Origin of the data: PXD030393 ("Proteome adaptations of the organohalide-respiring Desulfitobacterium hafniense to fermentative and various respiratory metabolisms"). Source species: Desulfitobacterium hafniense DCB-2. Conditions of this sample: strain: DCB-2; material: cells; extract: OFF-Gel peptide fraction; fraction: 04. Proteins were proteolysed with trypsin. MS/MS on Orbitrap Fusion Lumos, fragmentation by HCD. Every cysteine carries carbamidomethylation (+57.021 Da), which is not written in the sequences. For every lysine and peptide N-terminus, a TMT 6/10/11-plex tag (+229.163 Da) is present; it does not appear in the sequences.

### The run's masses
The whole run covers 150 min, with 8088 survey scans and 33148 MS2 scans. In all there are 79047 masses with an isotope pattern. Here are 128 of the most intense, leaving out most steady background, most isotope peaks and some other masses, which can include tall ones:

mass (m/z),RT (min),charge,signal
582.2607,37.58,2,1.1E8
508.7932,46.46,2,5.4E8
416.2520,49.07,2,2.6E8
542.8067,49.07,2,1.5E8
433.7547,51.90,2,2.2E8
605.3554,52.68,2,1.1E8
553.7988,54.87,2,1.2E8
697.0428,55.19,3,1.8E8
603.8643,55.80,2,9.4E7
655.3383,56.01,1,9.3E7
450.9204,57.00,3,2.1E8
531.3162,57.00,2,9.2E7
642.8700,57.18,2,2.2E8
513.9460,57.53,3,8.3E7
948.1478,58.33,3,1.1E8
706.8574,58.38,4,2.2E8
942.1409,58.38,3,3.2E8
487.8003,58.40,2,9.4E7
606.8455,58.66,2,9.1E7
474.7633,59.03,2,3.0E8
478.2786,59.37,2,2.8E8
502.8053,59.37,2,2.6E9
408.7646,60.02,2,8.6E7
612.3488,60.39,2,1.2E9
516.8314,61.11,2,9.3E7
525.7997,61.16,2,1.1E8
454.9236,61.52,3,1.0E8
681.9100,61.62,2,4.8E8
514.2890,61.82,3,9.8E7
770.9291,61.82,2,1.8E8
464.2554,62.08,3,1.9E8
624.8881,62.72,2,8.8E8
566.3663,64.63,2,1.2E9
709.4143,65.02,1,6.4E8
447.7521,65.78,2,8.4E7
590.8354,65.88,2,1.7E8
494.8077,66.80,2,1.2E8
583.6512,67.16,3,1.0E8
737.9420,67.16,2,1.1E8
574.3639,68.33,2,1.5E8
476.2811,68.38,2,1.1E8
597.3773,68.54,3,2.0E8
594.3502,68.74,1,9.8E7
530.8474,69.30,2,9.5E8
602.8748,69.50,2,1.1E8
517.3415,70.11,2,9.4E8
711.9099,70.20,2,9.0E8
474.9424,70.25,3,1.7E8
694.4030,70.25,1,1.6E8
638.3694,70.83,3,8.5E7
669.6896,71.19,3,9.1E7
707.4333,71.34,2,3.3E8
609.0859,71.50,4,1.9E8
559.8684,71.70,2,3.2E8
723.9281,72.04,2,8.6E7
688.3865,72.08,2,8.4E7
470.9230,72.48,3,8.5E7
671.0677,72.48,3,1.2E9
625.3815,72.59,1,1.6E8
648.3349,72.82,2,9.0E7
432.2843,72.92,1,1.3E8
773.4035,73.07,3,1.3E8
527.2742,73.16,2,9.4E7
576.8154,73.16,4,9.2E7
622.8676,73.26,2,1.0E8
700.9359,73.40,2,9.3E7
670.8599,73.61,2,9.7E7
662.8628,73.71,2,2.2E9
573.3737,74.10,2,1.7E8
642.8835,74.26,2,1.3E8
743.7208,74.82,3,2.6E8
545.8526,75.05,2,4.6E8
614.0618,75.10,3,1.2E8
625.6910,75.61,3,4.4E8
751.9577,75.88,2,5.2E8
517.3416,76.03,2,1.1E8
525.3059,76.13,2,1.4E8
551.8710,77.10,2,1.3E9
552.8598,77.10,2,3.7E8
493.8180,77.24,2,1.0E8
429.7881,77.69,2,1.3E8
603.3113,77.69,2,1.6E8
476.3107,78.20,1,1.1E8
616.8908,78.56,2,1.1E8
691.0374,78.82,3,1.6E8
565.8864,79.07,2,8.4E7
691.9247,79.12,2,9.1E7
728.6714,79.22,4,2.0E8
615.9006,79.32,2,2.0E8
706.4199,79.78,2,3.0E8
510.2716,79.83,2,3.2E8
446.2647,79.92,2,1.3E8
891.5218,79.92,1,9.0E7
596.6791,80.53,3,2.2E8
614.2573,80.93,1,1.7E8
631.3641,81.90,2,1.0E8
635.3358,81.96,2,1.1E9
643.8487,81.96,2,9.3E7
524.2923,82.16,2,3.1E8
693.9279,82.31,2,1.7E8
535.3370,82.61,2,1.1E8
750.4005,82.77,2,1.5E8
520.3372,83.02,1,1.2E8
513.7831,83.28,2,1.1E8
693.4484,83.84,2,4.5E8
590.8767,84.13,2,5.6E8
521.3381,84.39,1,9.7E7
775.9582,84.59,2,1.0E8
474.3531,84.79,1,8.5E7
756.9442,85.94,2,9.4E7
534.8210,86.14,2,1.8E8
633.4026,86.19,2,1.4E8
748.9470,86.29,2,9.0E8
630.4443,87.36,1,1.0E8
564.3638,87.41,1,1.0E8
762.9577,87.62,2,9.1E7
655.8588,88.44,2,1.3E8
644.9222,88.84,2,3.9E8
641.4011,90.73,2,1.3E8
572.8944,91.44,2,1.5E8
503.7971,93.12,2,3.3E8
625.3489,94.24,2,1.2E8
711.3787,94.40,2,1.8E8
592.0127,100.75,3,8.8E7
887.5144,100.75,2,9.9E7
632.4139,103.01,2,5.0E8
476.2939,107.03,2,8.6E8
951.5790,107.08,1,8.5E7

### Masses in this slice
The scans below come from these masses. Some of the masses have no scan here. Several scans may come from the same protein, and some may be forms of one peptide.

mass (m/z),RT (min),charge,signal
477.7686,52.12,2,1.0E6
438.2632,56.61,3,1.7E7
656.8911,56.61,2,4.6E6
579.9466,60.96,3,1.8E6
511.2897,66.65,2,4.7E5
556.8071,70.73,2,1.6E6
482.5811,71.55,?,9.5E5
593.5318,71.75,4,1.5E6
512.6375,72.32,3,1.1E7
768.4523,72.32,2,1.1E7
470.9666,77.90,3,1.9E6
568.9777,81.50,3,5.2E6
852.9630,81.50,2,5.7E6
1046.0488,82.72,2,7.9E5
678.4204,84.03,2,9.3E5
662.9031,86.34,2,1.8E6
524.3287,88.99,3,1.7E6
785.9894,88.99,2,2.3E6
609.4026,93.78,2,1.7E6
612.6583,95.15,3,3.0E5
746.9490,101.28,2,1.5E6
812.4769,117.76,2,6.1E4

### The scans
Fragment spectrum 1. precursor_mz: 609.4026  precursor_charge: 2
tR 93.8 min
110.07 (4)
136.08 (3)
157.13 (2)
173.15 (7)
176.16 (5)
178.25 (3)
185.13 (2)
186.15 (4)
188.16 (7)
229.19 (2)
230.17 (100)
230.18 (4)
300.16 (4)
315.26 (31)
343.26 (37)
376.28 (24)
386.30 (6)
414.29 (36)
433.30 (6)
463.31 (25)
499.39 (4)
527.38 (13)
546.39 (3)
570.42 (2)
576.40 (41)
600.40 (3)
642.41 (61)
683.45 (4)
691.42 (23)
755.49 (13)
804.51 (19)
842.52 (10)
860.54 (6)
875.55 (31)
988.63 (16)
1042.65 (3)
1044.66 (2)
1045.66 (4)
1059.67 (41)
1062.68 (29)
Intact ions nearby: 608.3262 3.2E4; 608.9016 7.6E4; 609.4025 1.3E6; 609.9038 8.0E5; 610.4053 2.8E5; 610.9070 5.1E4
Matched peaks:
- y1+, 376.28
- y2+, 463.31
- y3+, 576.40
- y4+, 691.42
- y5+, 804.51
- y6+, 875.55
- b1+, 343.26
- b2+, 414.29
- b3+, 527.38
- b4+, 642.41
- b5+, 755.49
- b6+, 842.52
- a1+, 315.26
- a2+, 386.30
- a3+, 499.39
- parent-H2O++, 600.40
- int(AL-CO), 157.13
- int(AL), 185.13
- int(ALD), 300.16
- tag ion, 230.17
Proposed peptide: LALDLSK
Certainty: 99%
From: DEAD/DEAH box helicase domain protein (Dhaf_0631, B8FV51)

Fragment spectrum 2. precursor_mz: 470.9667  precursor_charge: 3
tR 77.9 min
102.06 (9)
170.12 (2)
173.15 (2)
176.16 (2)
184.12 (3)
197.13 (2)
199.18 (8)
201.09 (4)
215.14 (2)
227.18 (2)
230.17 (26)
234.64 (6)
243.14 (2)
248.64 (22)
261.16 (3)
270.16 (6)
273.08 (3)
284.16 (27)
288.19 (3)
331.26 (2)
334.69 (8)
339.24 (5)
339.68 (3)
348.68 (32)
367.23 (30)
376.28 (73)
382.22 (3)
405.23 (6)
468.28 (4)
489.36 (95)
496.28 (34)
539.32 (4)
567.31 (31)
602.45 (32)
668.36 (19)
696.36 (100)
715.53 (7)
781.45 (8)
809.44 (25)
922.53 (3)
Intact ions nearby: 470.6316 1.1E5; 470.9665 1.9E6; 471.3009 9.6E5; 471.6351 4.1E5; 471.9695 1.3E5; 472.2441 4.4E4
Matched peaks:
- y1+, 376.28
- y2+, 489.36
- y3+, 602.45
- y4+, 715.53
- b1+, 367.23
- b1++, 184.12
- b2+, 496.28
- b2++, 248.64
- b3+, 567.31
- b3++, 284.16
- b4+, 696.36
- b4++, 348.68
- b5+, 809.44
- b5++, 405.23
- b6+, 922.53
- b4-H2O++, 339.68
- a1+, 339.24
- a2+, 468.28
- a3+, 539.32
- a4+, 668.36
- a5+, 781.45
- int(LL-CO), 199.18
- int(EA), 201.09
- int(EL-CO), 215.14
- int(LL), 227.18
- int(EL), 243.14
- Imm-E, 102.06
- tag ion, 230.17
Proposed peptide: HEAELLLK
Certainty: 99%
From: DivIVA family protein (Dhaf_4043, B8FT37)

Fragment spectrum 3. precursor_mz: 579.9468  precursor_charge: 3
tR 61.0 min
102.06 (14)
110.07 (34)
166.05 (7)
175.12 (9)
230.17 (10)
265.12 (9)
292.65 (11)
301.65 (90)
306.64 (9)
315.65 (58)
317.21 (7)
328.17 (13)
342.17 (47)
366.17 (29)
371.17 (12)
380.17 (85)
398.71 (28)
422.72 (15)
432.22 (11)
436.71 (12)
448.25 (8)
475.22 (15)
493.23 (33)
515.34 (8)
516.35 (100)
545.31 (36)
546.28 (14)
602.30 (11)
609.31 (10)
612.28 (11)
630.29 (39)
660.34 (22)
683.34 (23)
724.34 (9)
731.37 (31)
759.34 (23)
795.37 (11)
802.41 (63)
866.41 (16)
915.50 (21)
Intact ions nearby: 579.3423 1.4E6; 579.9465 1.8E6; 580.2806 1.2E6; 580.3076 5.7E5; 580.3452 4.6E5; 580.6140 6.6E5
Matched peaks:
- y1+, 175.12
- y5+, 609.31
- y6+, 724.34
- y7+, 795.37
- y8+, 866.41
- b1+, 317.21
- b3+, 630.29
- b3++, 315.65
- b4+, 759.34
- b4++, 380.17
- b5++, 436.71
- y4-CH4SO+, 432.22
- y5-CH4SO+, 545.31
- y6-CH4SO+, 660.34
- y7-CH4SO+, 731.37
- y8-CH4SO+, 802.41
- y9-CH4SO+, 915.50
- b3-H2O+, 612.28
- b3-H2O++, 306.64
- b4-H2O++, 371.17
- a3+, 602.30
- Imm-E, 102.06
- Imm-H, 110.07
- tag ion, 230.17
Proposed peptide: SCH[+15.9949]EIAADLSM[+15.9949]SR
Certainty: 40%
From: Transcriptional regulatory protein (Dhaf_1239, B8G181), if the peptide is right

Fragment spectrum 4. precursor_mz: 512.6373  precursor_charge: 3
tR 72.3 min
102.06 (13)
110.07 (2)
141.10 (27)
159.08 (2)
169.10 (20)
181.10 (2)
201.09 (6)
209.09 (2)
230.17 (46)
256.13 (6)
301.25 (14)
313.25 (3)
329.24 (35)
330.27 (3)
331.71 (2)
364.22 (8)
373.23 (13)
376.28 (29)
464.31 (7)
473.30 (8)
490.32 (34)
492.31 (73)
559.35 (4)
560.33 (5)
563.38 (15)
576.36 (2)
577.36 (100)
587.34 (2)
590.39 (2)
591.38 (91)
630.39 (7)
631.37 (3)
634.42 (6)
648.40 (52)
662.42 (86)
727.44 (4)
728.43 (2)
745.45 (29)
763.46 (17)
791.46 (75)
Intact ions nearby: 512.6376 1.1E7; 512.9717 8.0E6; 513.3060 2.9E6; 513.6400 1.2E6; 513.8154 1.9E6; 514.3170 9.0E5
Matched peaks:
- y1+, 376.28
- y2+, 490.32
- y3+, 577.36
- y4+, 648.40
- y5+, 745.45
- y5++, 373.23
- b1+, 329.24
- b2+, 492.31
- b3+, 591.38
- b4+, 662.42
- b5+, 791.46
- y2-NH3+, 473.30
- y3-H2O+, 559.35
- y3-NH3+, 560.33
- y4-H2O+, 630.39
- y4-NH3+, 631.37
- y5-H2O+, 727.44
- y5-H2O++, 364.22
- a1+, 301.25
- a2+, 464.31
- a3+, 563.38
- a4+, 634.42
- a5+, 763.46
- int(PA-CO), 141.10
- int(AS), 159.08
- int(PA), 169.10
- int(AE), 201.09
- int(PAS), 256.13
- Imm-E, 102.06
- tag ion, 230.17
Proposed peptide: VYVAEPASNK
Certainty: 99%
From: 4Fe-4S ferredoxin iron-sulfur binding domain protein (Dhaf_3360, B8G2M8)

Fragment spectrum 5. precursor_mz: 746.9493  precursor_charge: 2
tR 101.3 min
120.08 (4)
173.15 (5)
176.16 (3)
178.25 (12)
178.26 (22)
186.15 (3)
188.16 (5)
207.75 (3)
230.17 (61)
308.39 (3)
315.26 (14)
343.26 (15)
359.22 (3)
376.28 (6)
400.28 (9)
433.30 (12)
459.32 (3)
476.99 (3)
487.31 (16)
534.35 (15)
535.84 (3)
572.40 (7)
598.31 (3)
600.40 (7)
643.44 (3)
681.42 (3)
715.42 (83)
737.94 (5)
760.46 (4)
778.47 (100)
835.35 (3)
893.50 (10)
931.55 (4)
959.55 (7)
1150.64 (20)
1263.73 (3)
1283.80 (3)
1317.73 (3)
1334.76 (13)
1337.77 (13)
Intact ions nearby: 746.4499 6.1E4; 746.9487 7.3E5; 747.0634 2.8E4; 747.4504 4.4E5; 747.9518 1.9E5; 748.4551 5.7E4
Matched peaks:
- y1+, 376.28
- y2+, 433.30
- y3+, 534.35
- y4+, 681.42
- y5+, 778.47
- y6+, 893.50
- y9+, 1150.64
- b1+, 343.26
- b2+, 400.28
- b3+, 487.31
- b4+, 600.40
- b5+, 715.42
- b7+, 959.55
- y5-H2O+, 760.46
- a1+, 315.26
- a3+, 459.32
- a4+, 572.40
- a7+, 931.55
- parent-H2O++, 737.94
- Imm-F, 120.08
- tag ion, 230.17
Proposed peptide: IGSLDPFTGK
Certainty: 99%
From: DEAD/DEAH box helicase domain protein (Dhaf_0631, B8FV51)

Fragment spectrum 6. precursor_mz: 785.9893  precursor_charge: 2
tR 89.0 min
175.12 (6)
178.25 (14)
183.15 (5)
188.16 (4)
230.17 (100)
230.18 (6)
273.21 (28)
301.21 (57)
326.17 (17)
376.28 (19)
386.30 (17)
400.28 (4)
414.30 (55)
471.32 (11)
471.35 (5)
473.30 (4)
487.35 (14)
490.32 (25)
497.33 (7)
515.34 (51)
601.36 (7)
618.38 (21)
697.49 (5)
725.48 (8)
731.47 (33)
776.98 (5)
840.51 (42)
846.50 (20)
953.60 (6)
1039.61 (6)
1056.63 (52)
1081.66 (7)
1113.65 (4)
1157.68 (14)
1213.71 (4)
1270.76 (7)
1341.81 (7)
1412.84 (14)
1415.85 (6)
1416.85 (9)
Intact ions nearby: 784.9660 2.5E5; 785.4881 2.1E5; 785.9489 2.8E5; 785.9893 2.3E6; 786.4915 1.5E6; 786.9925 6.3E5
Matched peaks:
- y1+, 376.28
- y2+, 490.32
- y3+, 618.38
- y4+, 731.47
- y5+, 846.50
- y7+, 1056.63
- y8+, 1157.68
- y9+, 1270.76
- b1+, 301.21
- b2+, 414.30
- b3+, 515.34
- b5+, 725.48
- b6+, 840.51
- b7+, 953.60
- b8+, 1081.66
- y2-NH3+, 473.30
- y3-NH3+, 601.36
- y7-NH3+, 1039.61
- b3-H2O+, 497.33
- a1+, 273.21
- a2+, 386.30
- a3+, 487.35
- a5+, 697.49
- parent-H2O++, 776.98
- int(PID), 326.17
- tag ion, 230.17
Proposed peptide: ALTPIDIQNK
Certainty: 99%
From: DivIVA family protein (Dhaf_4043, B8FT37)

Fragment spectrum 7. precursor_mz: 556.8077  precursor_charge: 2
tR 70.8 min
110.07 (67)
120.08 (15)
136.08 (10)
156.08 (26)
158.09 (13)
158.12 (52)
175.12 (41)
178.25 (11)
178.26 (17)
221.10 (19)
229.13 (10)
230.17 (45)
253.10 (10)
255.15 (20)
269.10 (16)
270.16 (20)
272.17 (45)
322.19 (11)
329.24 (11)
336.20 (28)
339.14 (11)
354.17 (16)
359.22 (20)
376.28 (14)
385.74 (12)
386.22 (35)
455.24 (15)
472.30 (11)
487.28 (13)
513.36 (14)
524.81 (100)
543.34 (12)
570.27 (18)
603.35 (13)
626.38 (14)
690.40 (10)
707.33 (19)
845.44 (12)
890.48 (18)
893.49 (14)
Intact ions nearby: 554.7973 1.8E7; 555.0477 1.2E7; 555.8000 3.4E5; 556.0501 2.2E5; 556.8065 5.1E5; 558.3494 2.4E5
Matched peaks:
- y1+, 175.12
- y2+, 322.19
- b1+, 359.22
- b2+, 472.30
- b3+, 543.34
- y1-NH3+, 158.09
- y6-CH4SO+, 690.40
- b4-CH4SO+, 626.38
- parent-CH4SO++, 524.81
- Imm-F, 120.08
- tag ion, 230.17
Proposed peptide: ELAM[+15.9949]TFR
Certainty: 98%
From: DEAD/DEAH box helicase domain protein (Dhaf_0631, B8FV51)

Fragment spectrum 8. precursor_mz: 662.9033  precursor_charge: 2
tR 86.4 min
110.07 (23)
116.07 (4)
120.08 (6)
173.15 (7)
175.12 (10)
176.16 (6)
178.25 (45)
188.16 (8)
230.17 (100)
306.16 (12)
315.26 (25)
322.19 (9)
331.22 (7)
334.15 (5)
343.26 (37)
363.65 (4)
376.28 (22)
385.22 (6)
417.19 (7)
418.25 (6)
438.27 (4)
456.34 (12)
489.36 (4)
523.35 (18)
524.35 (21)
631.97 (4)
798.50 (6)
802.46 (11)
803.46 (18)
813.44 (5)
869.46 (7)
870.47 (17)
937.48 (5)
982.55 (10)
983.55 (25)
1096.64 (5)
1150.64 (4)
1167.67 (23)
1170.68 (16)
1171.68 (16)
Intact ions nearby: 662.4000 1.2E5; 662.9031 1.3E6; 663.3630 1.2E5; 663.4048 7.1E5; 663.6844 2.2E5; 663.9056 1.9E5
Matched peaks:
- y1+, 376.28
- y2+, 523.35
- y6+, 869.46
- y7+, 982.55
- b1+, 343.26
- b2+, 456.34
- b6+, 802.46
- a1+, 315.26
- Imm-F, 120.08
- tag ion, 230.17
Proposed peptide: IIGSSDFK
Certainty: 95%
From: DEAD/DEAH box helicase domain protein (Dhaf_0631, B8FV51)

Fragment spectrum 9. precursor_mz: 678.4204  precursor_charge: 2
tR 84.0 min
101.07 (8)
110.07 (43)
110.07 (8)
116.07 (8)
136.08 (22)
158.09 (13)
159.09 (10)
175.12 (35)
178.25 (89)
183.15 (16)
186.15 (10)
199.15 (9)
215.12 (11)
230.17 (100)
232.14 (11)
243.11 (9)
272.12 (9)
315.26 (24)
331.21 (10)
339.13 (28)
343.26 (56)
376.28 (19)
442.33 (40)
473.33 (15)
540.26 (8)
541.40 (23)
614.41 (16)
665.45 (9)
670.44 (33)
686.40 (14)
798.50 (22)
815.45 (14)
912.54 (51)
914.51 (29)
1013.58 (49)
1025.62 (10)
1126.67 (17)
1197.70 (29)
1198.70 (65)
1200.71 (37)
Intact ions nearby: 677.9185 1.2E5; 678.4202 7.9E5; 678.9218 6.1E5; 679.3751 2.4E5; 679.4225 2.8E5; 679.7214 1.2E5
Matched peaks:
- y1+, 175.12
- y2+, 232.14
- y3+, 331.21
- y6+, 686.40
- y7+, 815.45
- y8+, 914.51
- y9+, 1013.58
- b1+, 343.26
- b2+, 442.33
- b3+, 541.40
- b4+, 670.44
- b5+, 798.50
- b6+, 912.54
- b7+, 1025.62
- y1-NH3+, 158.09
- y2-NH3+, 215.12
- a1+, 315.26
- int(VV), 199.15
- int(QN), 243.11
- Imm-Q, 101.07
- tag ion, 230.17
Proposed peptide: LVVEQNIVGR
Certainty: 99%
From: D-alanine--D-alanine ligase (ddl, B8FWD5)

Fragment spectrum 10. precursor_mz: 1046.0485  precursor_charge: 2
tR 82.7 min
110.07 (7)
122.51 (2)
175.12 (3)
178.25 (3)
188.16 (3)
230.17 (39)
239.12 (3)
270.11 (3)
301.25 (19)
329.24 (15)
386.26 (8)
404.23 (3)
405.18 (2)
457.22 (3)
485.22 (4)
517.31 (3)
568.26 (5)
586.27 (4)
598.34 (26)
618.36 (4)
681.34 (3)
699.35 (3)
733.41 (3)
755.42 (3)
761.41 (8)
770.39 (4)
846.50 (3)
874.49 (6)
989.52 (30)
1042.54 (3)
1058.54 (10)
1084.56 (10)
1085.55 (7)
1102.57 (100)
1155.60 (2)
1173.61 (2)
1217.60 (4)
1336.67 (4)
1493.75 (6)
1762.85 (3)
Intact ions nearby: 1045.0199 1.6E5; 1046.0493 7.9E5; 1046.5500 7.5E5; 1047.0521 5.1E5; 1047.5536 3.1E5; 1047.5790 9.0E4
Matched peaks:
- y1+, 175.12
- y4+, 404.23
- y5+, 517.31
- y6+, 618.36
- y7+, 755.42
- y10+, 1102.57
- y11+, 1217.60
- y13+, 1493.75
- y16+, 1762.85
- b1+, 329.24
- b2+, 386.26
- b4+, 598.34
- b5+, 761.41
- b6+, 874.49
- b7+, 989.52
- b9+, 1173.61
- b10+, 1336.67
- y10-H2O+, 1084.56
- y10-NH3+, 1085.55
- b9-H2O+, 1155.60
- a1+, 301.25
- a5+, 733.41
- a6+, 846.50
- int(HT), 239.12
- int(GPD), 270.11
- int(PSYH), 485.22
- int(PSYHT), 586.27
- int(PSYHTL), 699.35
- Imm-H, 110.07
- tag ion, 230.17
Proposed peptide: VGPDYIDPSYHTLATGR
Certainty: 99%
From: Cobyrinate a,c-diamide synthase (cbiA, Q24Q43)

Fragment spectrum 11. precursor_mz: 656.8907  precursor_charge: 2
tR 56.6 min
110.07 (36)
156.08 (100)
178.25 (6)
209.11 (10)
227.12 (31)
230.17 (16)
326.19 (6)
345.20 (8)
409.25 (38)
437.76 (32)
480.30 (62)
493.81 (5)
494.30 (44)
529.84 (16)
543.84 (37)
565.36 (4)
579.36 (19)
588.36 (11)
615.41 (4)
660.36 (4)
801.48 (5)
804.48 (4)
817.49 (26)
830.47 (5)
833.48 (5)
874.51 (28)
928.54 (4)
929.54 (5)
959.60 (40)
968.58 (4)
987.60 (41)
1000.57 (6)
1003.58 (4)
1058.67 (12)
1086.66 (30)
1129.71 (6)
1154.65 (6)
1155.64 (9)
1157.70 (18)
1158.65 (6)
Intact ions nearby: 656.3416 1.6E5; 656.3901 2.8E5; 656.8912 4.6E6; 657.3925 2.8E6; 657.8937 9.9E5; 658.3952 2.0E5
Matched peaks:
- y1+, 156.08
- y2+, 227.12
- y3+, 326.19
- y7+, 968.58
- b1+, 345.20
- b3+, 817.49
- b4+, 874.51
- b4++, 437.76
- b5+, 987.60
- b5++, 494.30
- b6+, 1086.66
- b6++, 543.84
- b7+, 1157.70
- b7++, 579.36
- y2-H2O+, 209.11
- a5+, 959.60
- a6+, 1058.67
- a7+, 1129.71
- Imm-H, 110.07
- tag ion, 230.17
Proposed peptide: DKDGIVAH
Certainty: 99%
From: 4Fe-4S ferredoxin iron-sulfur binding domain protein (Dhaf_3360, B8G2M8)

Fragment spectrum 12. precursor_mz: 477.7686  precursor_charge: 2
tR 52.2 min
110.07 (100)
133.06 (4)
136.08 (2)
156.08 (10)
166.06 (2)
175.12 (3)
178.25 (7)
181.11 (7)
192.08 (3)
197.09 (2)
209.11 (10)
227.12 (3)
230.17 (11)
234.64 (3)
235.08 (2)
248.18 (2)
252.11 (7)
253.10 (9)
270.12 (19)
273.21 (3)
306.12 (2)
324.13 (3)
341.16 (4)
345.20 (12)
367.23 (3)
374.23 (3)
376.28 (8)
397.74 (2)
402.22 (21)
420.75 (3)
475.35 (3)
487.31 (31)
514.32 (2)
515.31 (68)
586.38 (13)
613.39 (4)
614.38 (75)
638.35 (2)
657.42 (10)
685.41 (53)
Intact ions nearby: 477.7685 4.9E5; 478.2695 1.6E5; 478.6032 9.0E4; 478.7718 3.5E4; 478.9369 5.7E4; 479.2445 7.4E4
Matched peaks:
- y1+, 133.06
- y2+, 270.12
- y3+, 341.16
- b1+, 345.20
- b2+, 402.22
- b3+, 515.31
- b4+, 614.38
- b5+, 685.41
- y2-H2O+, 252.11
- y2-NH3+, 253.10
- y3-NH3+, 324.13
- a2+, 374.23
- a3+, 487.31
- a4+, 586.38
- a5+, 657.42
- int(AH-CO), 181.11
- int(AH), 209.11
- Imm-H, 110.07
- tag ion, 230.17
Proposed peptide: DGIVAHN
Certainty: 99%
From: 4Fe-4S ferredoxin iron-sulfur binding domain protein (Dhaf_3360, B8G2M8)

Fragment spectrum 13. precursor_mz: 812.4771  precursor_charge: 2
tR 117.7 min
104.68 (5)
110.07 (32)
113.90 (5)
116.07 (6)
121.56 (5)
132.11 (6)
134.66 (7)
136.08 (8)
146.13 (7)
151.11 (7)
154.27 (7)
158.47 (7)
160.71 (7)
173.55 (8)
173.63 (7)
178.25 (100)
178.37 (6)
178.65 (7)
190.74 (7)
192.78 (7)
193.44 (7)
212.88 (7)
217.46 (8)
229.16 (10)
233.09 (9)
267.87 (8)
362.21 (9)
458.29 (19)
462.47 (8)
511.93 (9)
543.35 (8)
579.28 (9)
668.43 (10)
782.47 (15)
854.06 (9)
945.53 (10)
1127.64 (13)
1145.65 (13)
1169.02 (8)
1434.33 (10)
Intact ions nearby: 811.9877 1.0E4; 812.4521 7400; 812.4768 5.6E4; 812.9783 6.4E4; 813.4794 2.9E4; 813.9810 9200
Matched peaks:
- y2+, 229.16
- b2+, 458.29
- b4+, 668.43
- b5+, 782.47
- b6+, 945.53
- b8+, 1145.65
- b8-H2O+, 1127.64
- Imm-H, 110.07
- Imm-Y, 136.08
Proposed peptide: DLPINYLSLHPL
Certainty: 99%
From: NAD-dependent glycerol-3-phosphate dehydrogenase domain protein (Dhaf_0154, B8FZD9)

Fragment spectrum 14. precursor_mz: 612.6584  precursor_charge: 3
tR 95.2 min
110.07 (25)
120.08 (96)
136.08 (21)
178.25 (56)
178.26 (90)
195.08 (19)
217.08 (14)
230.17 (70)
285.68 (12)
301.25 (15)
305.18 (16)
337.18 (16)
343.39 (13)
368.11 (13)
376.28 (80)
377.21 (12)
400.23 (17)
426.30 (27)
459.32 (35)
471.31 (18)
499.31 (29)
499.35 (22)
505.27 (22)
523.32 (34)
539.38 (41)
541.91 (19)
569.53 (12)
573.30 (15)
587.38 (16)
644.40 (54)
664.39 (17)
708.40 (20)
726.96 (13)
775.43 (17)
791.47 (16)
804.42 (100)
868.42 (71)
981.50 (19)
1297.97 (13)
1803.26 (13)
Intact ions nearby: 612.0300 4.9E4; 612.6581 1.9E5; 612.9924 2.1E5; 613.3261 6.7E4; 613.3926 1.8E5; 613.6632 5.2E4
Matched peaks:
- y1+, 376.28
- y2+, 523.32
- y4+, 708.40
- b1+, 377.21
- b2+, 505.27
- b5+, 868.42
- b6+, 981.50
- y2-CH4SO+, 459.32
- y3-CH4SO+, 587.38
- y4-CH4SO+, 644.40
- y5-CH4SO+, 791.47
- b5-CH4SO+, 804.42
- Imm-F, 120.08
- tag ion, 230.17
Proposed peptide: M[+15.9949]QFTDIFGQM[+15.9949]K
Certainty: 90%
From: Glutamine synthetase (Dhaf_0994, B8FYG7)

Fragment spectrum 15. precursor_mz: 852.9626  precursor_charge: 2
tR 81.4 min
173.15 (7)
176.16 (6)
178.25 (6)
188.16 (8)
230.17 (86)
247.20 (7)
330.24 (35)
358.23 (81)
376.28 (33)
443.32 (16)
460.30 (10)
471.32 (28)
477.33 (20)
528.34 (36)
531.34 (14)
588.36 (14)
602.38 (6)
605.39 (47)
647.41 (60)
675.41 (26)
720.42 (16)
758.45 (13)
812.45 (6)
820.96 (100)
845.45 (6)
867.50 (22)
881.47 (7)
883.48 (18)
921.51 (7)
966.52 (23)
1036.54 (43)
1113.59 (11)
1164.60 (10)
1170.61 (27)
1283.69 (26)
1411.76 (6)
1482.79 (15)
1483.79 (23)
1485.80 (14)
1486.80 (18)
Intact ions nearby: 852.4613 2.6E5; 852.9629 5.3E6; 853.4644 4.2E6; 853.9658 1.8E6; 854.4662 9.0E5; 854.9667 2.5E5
Matched peaks:
- y1+, 376.28
- y2+, 477.33
- y3+, 605.39
- y4+, 720.42
- y5+, 883.48
- b1+, 358.23
- b2+, 471.32
- b3+, 528.34
- b4+, 675.41
- y2-NH3+, 460.30
- y3-NH3+, 588.36
- y6-CH4SO+, 966.52
- y7-CH4SO+, 1113.59
- y8-CH4SO+, 1170.61
- y9-CH4SO+, 1283.69
- b5-CH4SO+, 758.45
- b6-CH4SO+, 921.51
- b7-CH4SO+, 1036.54
- b8-CH4SO+, 1164.60
- a1+, 330.24
- a2+, 443.32
- a4+, 647.41
- parent-CH4SO++, 820.96
- tag ion, 230.17
Proposed peptide: QLGFM[+15.9949]YDQTK
Certainty: 99%
From: 4Fe-4S ferredoxin iron-sulfur binding domain protein (Dhaf_3360, B8G2M8)

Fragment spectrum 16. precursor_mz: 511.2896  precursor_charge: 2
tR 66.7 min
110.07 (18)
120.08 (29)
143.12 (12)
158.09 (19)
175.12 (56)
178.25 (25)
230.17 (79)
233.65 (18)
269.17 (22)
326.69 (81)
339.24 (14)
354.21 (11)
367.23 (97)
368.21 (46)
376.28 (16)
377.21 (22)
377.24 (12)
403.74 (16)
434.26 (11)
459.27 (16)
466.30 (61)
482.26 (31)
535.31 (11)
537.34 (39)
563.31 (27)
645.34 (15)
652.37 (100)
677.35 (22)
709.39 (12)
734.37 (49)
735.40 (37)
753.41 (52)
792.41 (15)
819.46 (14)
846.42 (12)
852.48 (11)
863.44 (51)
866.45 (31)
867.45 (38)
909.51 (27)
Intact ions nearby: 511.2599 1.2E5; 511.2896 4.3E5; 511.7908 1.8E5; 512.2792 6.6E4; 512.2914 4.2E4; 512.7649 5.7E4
Matched peaks:
- y1+, 175.12
- y4+, 459.27
- y6+, 645.34
- b1+, 377.24
- b2+, 434.26
- b3+, 563.31
- b4+, 677.35
- b5+, 734.37
- y1-NH3+, 158.09
- a3+, 535.31
- Imm-F, 120.08
- tag ion, 230.17
Proposed peptide: FGENGLR
Certainty: 99%
From: DEAD/DEAH box helicase domain protein (Dhaf_0631, B8FV51)

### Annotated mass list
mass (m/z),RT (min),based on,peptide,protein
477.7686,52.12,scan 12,DGIVAHN,4Fe-4S ferredoxin iron-sulfur binding domain protein (B8G2M8)
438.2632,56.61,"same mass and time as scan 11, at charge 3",DKDGIVAH,4Fe-4S ferredoxin iron-sulfur binding domain protein (B8G2M8)
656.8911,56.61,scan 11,DKDGIVAH,4Fe-4S ferredoxin iron-sulfur binding domain protein (B8G2M8)
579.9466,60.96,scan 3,SCH[+15.9949]EIAADLSM[+15.9949]SR (only a guess),"Transcriptional regulatory protein (B8G181), if the peptide is right"
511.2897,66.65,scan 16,FGENGLR,DEAD/DEAH box helicase domain protein (B8FV51)
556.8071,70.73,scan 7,ELAM[+15.9949]TFR,DEAD/DEAH box helicase domain protein (B8FV51)
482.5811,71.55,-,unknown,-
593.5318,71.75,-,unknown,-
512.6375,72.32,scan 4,VYVAEPASNK,4Fe-4S ferredoxin iron-sulfur binding domain protein (B8G2M8)
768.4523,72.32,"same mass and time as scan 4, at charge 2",VYVAEPASNK,4Fe-4S ferredoxin iron-sulfur binding domain protein (B8G2M8)
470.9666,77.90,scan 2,HEAELLLK,DivIVA family protein (B8FT37)
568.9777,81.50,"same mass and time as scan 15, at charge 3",QLGFM[+15.9949]YDQTK,4Fe-4S ferredoxin iron-sulfur binding domain protein (B8G2M8)
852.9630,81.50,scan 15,QLGFM[+15.9949]YDQTK,4Fe-4S ferredoxin iron-sulfur binding domain protein (B8G2M8)
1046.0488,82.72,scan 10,VGPDYIDPSYHTLATGR,cbiA
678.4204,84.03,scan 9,LVVEQNIVGR,ddl
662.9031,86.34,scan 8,IIGSSDFK,DEAD/DEAH box helicase domain protein (B8FV51)
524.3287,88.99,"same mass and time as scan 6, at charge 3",ALTPIDIQNK,DivIVA family protein (B8FT37)
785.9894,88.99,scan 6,ALTPIDIQNK,DivIVA family protein (B8FT37)
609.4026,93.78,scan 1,LALDLSK,DEAD/DEAH box helicase domain protein (B8FV51)
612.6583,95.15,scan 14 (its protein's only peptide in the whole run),M[+15.9949]QFTDIFGQM[+15.9949]K,Glutamine synthetase (B8FYG7) (rests on one peptide)
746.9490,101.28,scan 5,IGSLDPFTGK,DEAD/DEAH box helicase domain protein (B8FV51)
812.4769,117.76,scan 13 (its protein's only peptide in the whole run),DLPINYLSLHPL,NAD-dependent glycerol-3-phosphate dehydrogenase domain protein (B8FZD9) (rests on one peptide)

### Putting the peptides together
- Scans 1, 5, 7, 8 and 16: 5 peptides of DEAD/DEAH box helicase domain protein (Dhaf_0631, B8FV51). These scans cover residues 175-182, 217-223, 257-263, 639-648 and 746-752 of its 1740 residues.
- Scans 2 and 6: 2 peptides of DivIVA family protein (Dhaf_4043, B8FT37). These scans cover residues 2-11 and 87-94 of its 152 residues.
- Scans 4, 11, 12 and 15: 4 peptides of 4Fe-4S ferredoxin iron-sulfur binding domain protein (Dhaf_3360, B8G2M8). These scans cover residues 50-59, 85-94 and 122-130 of its 224 residues.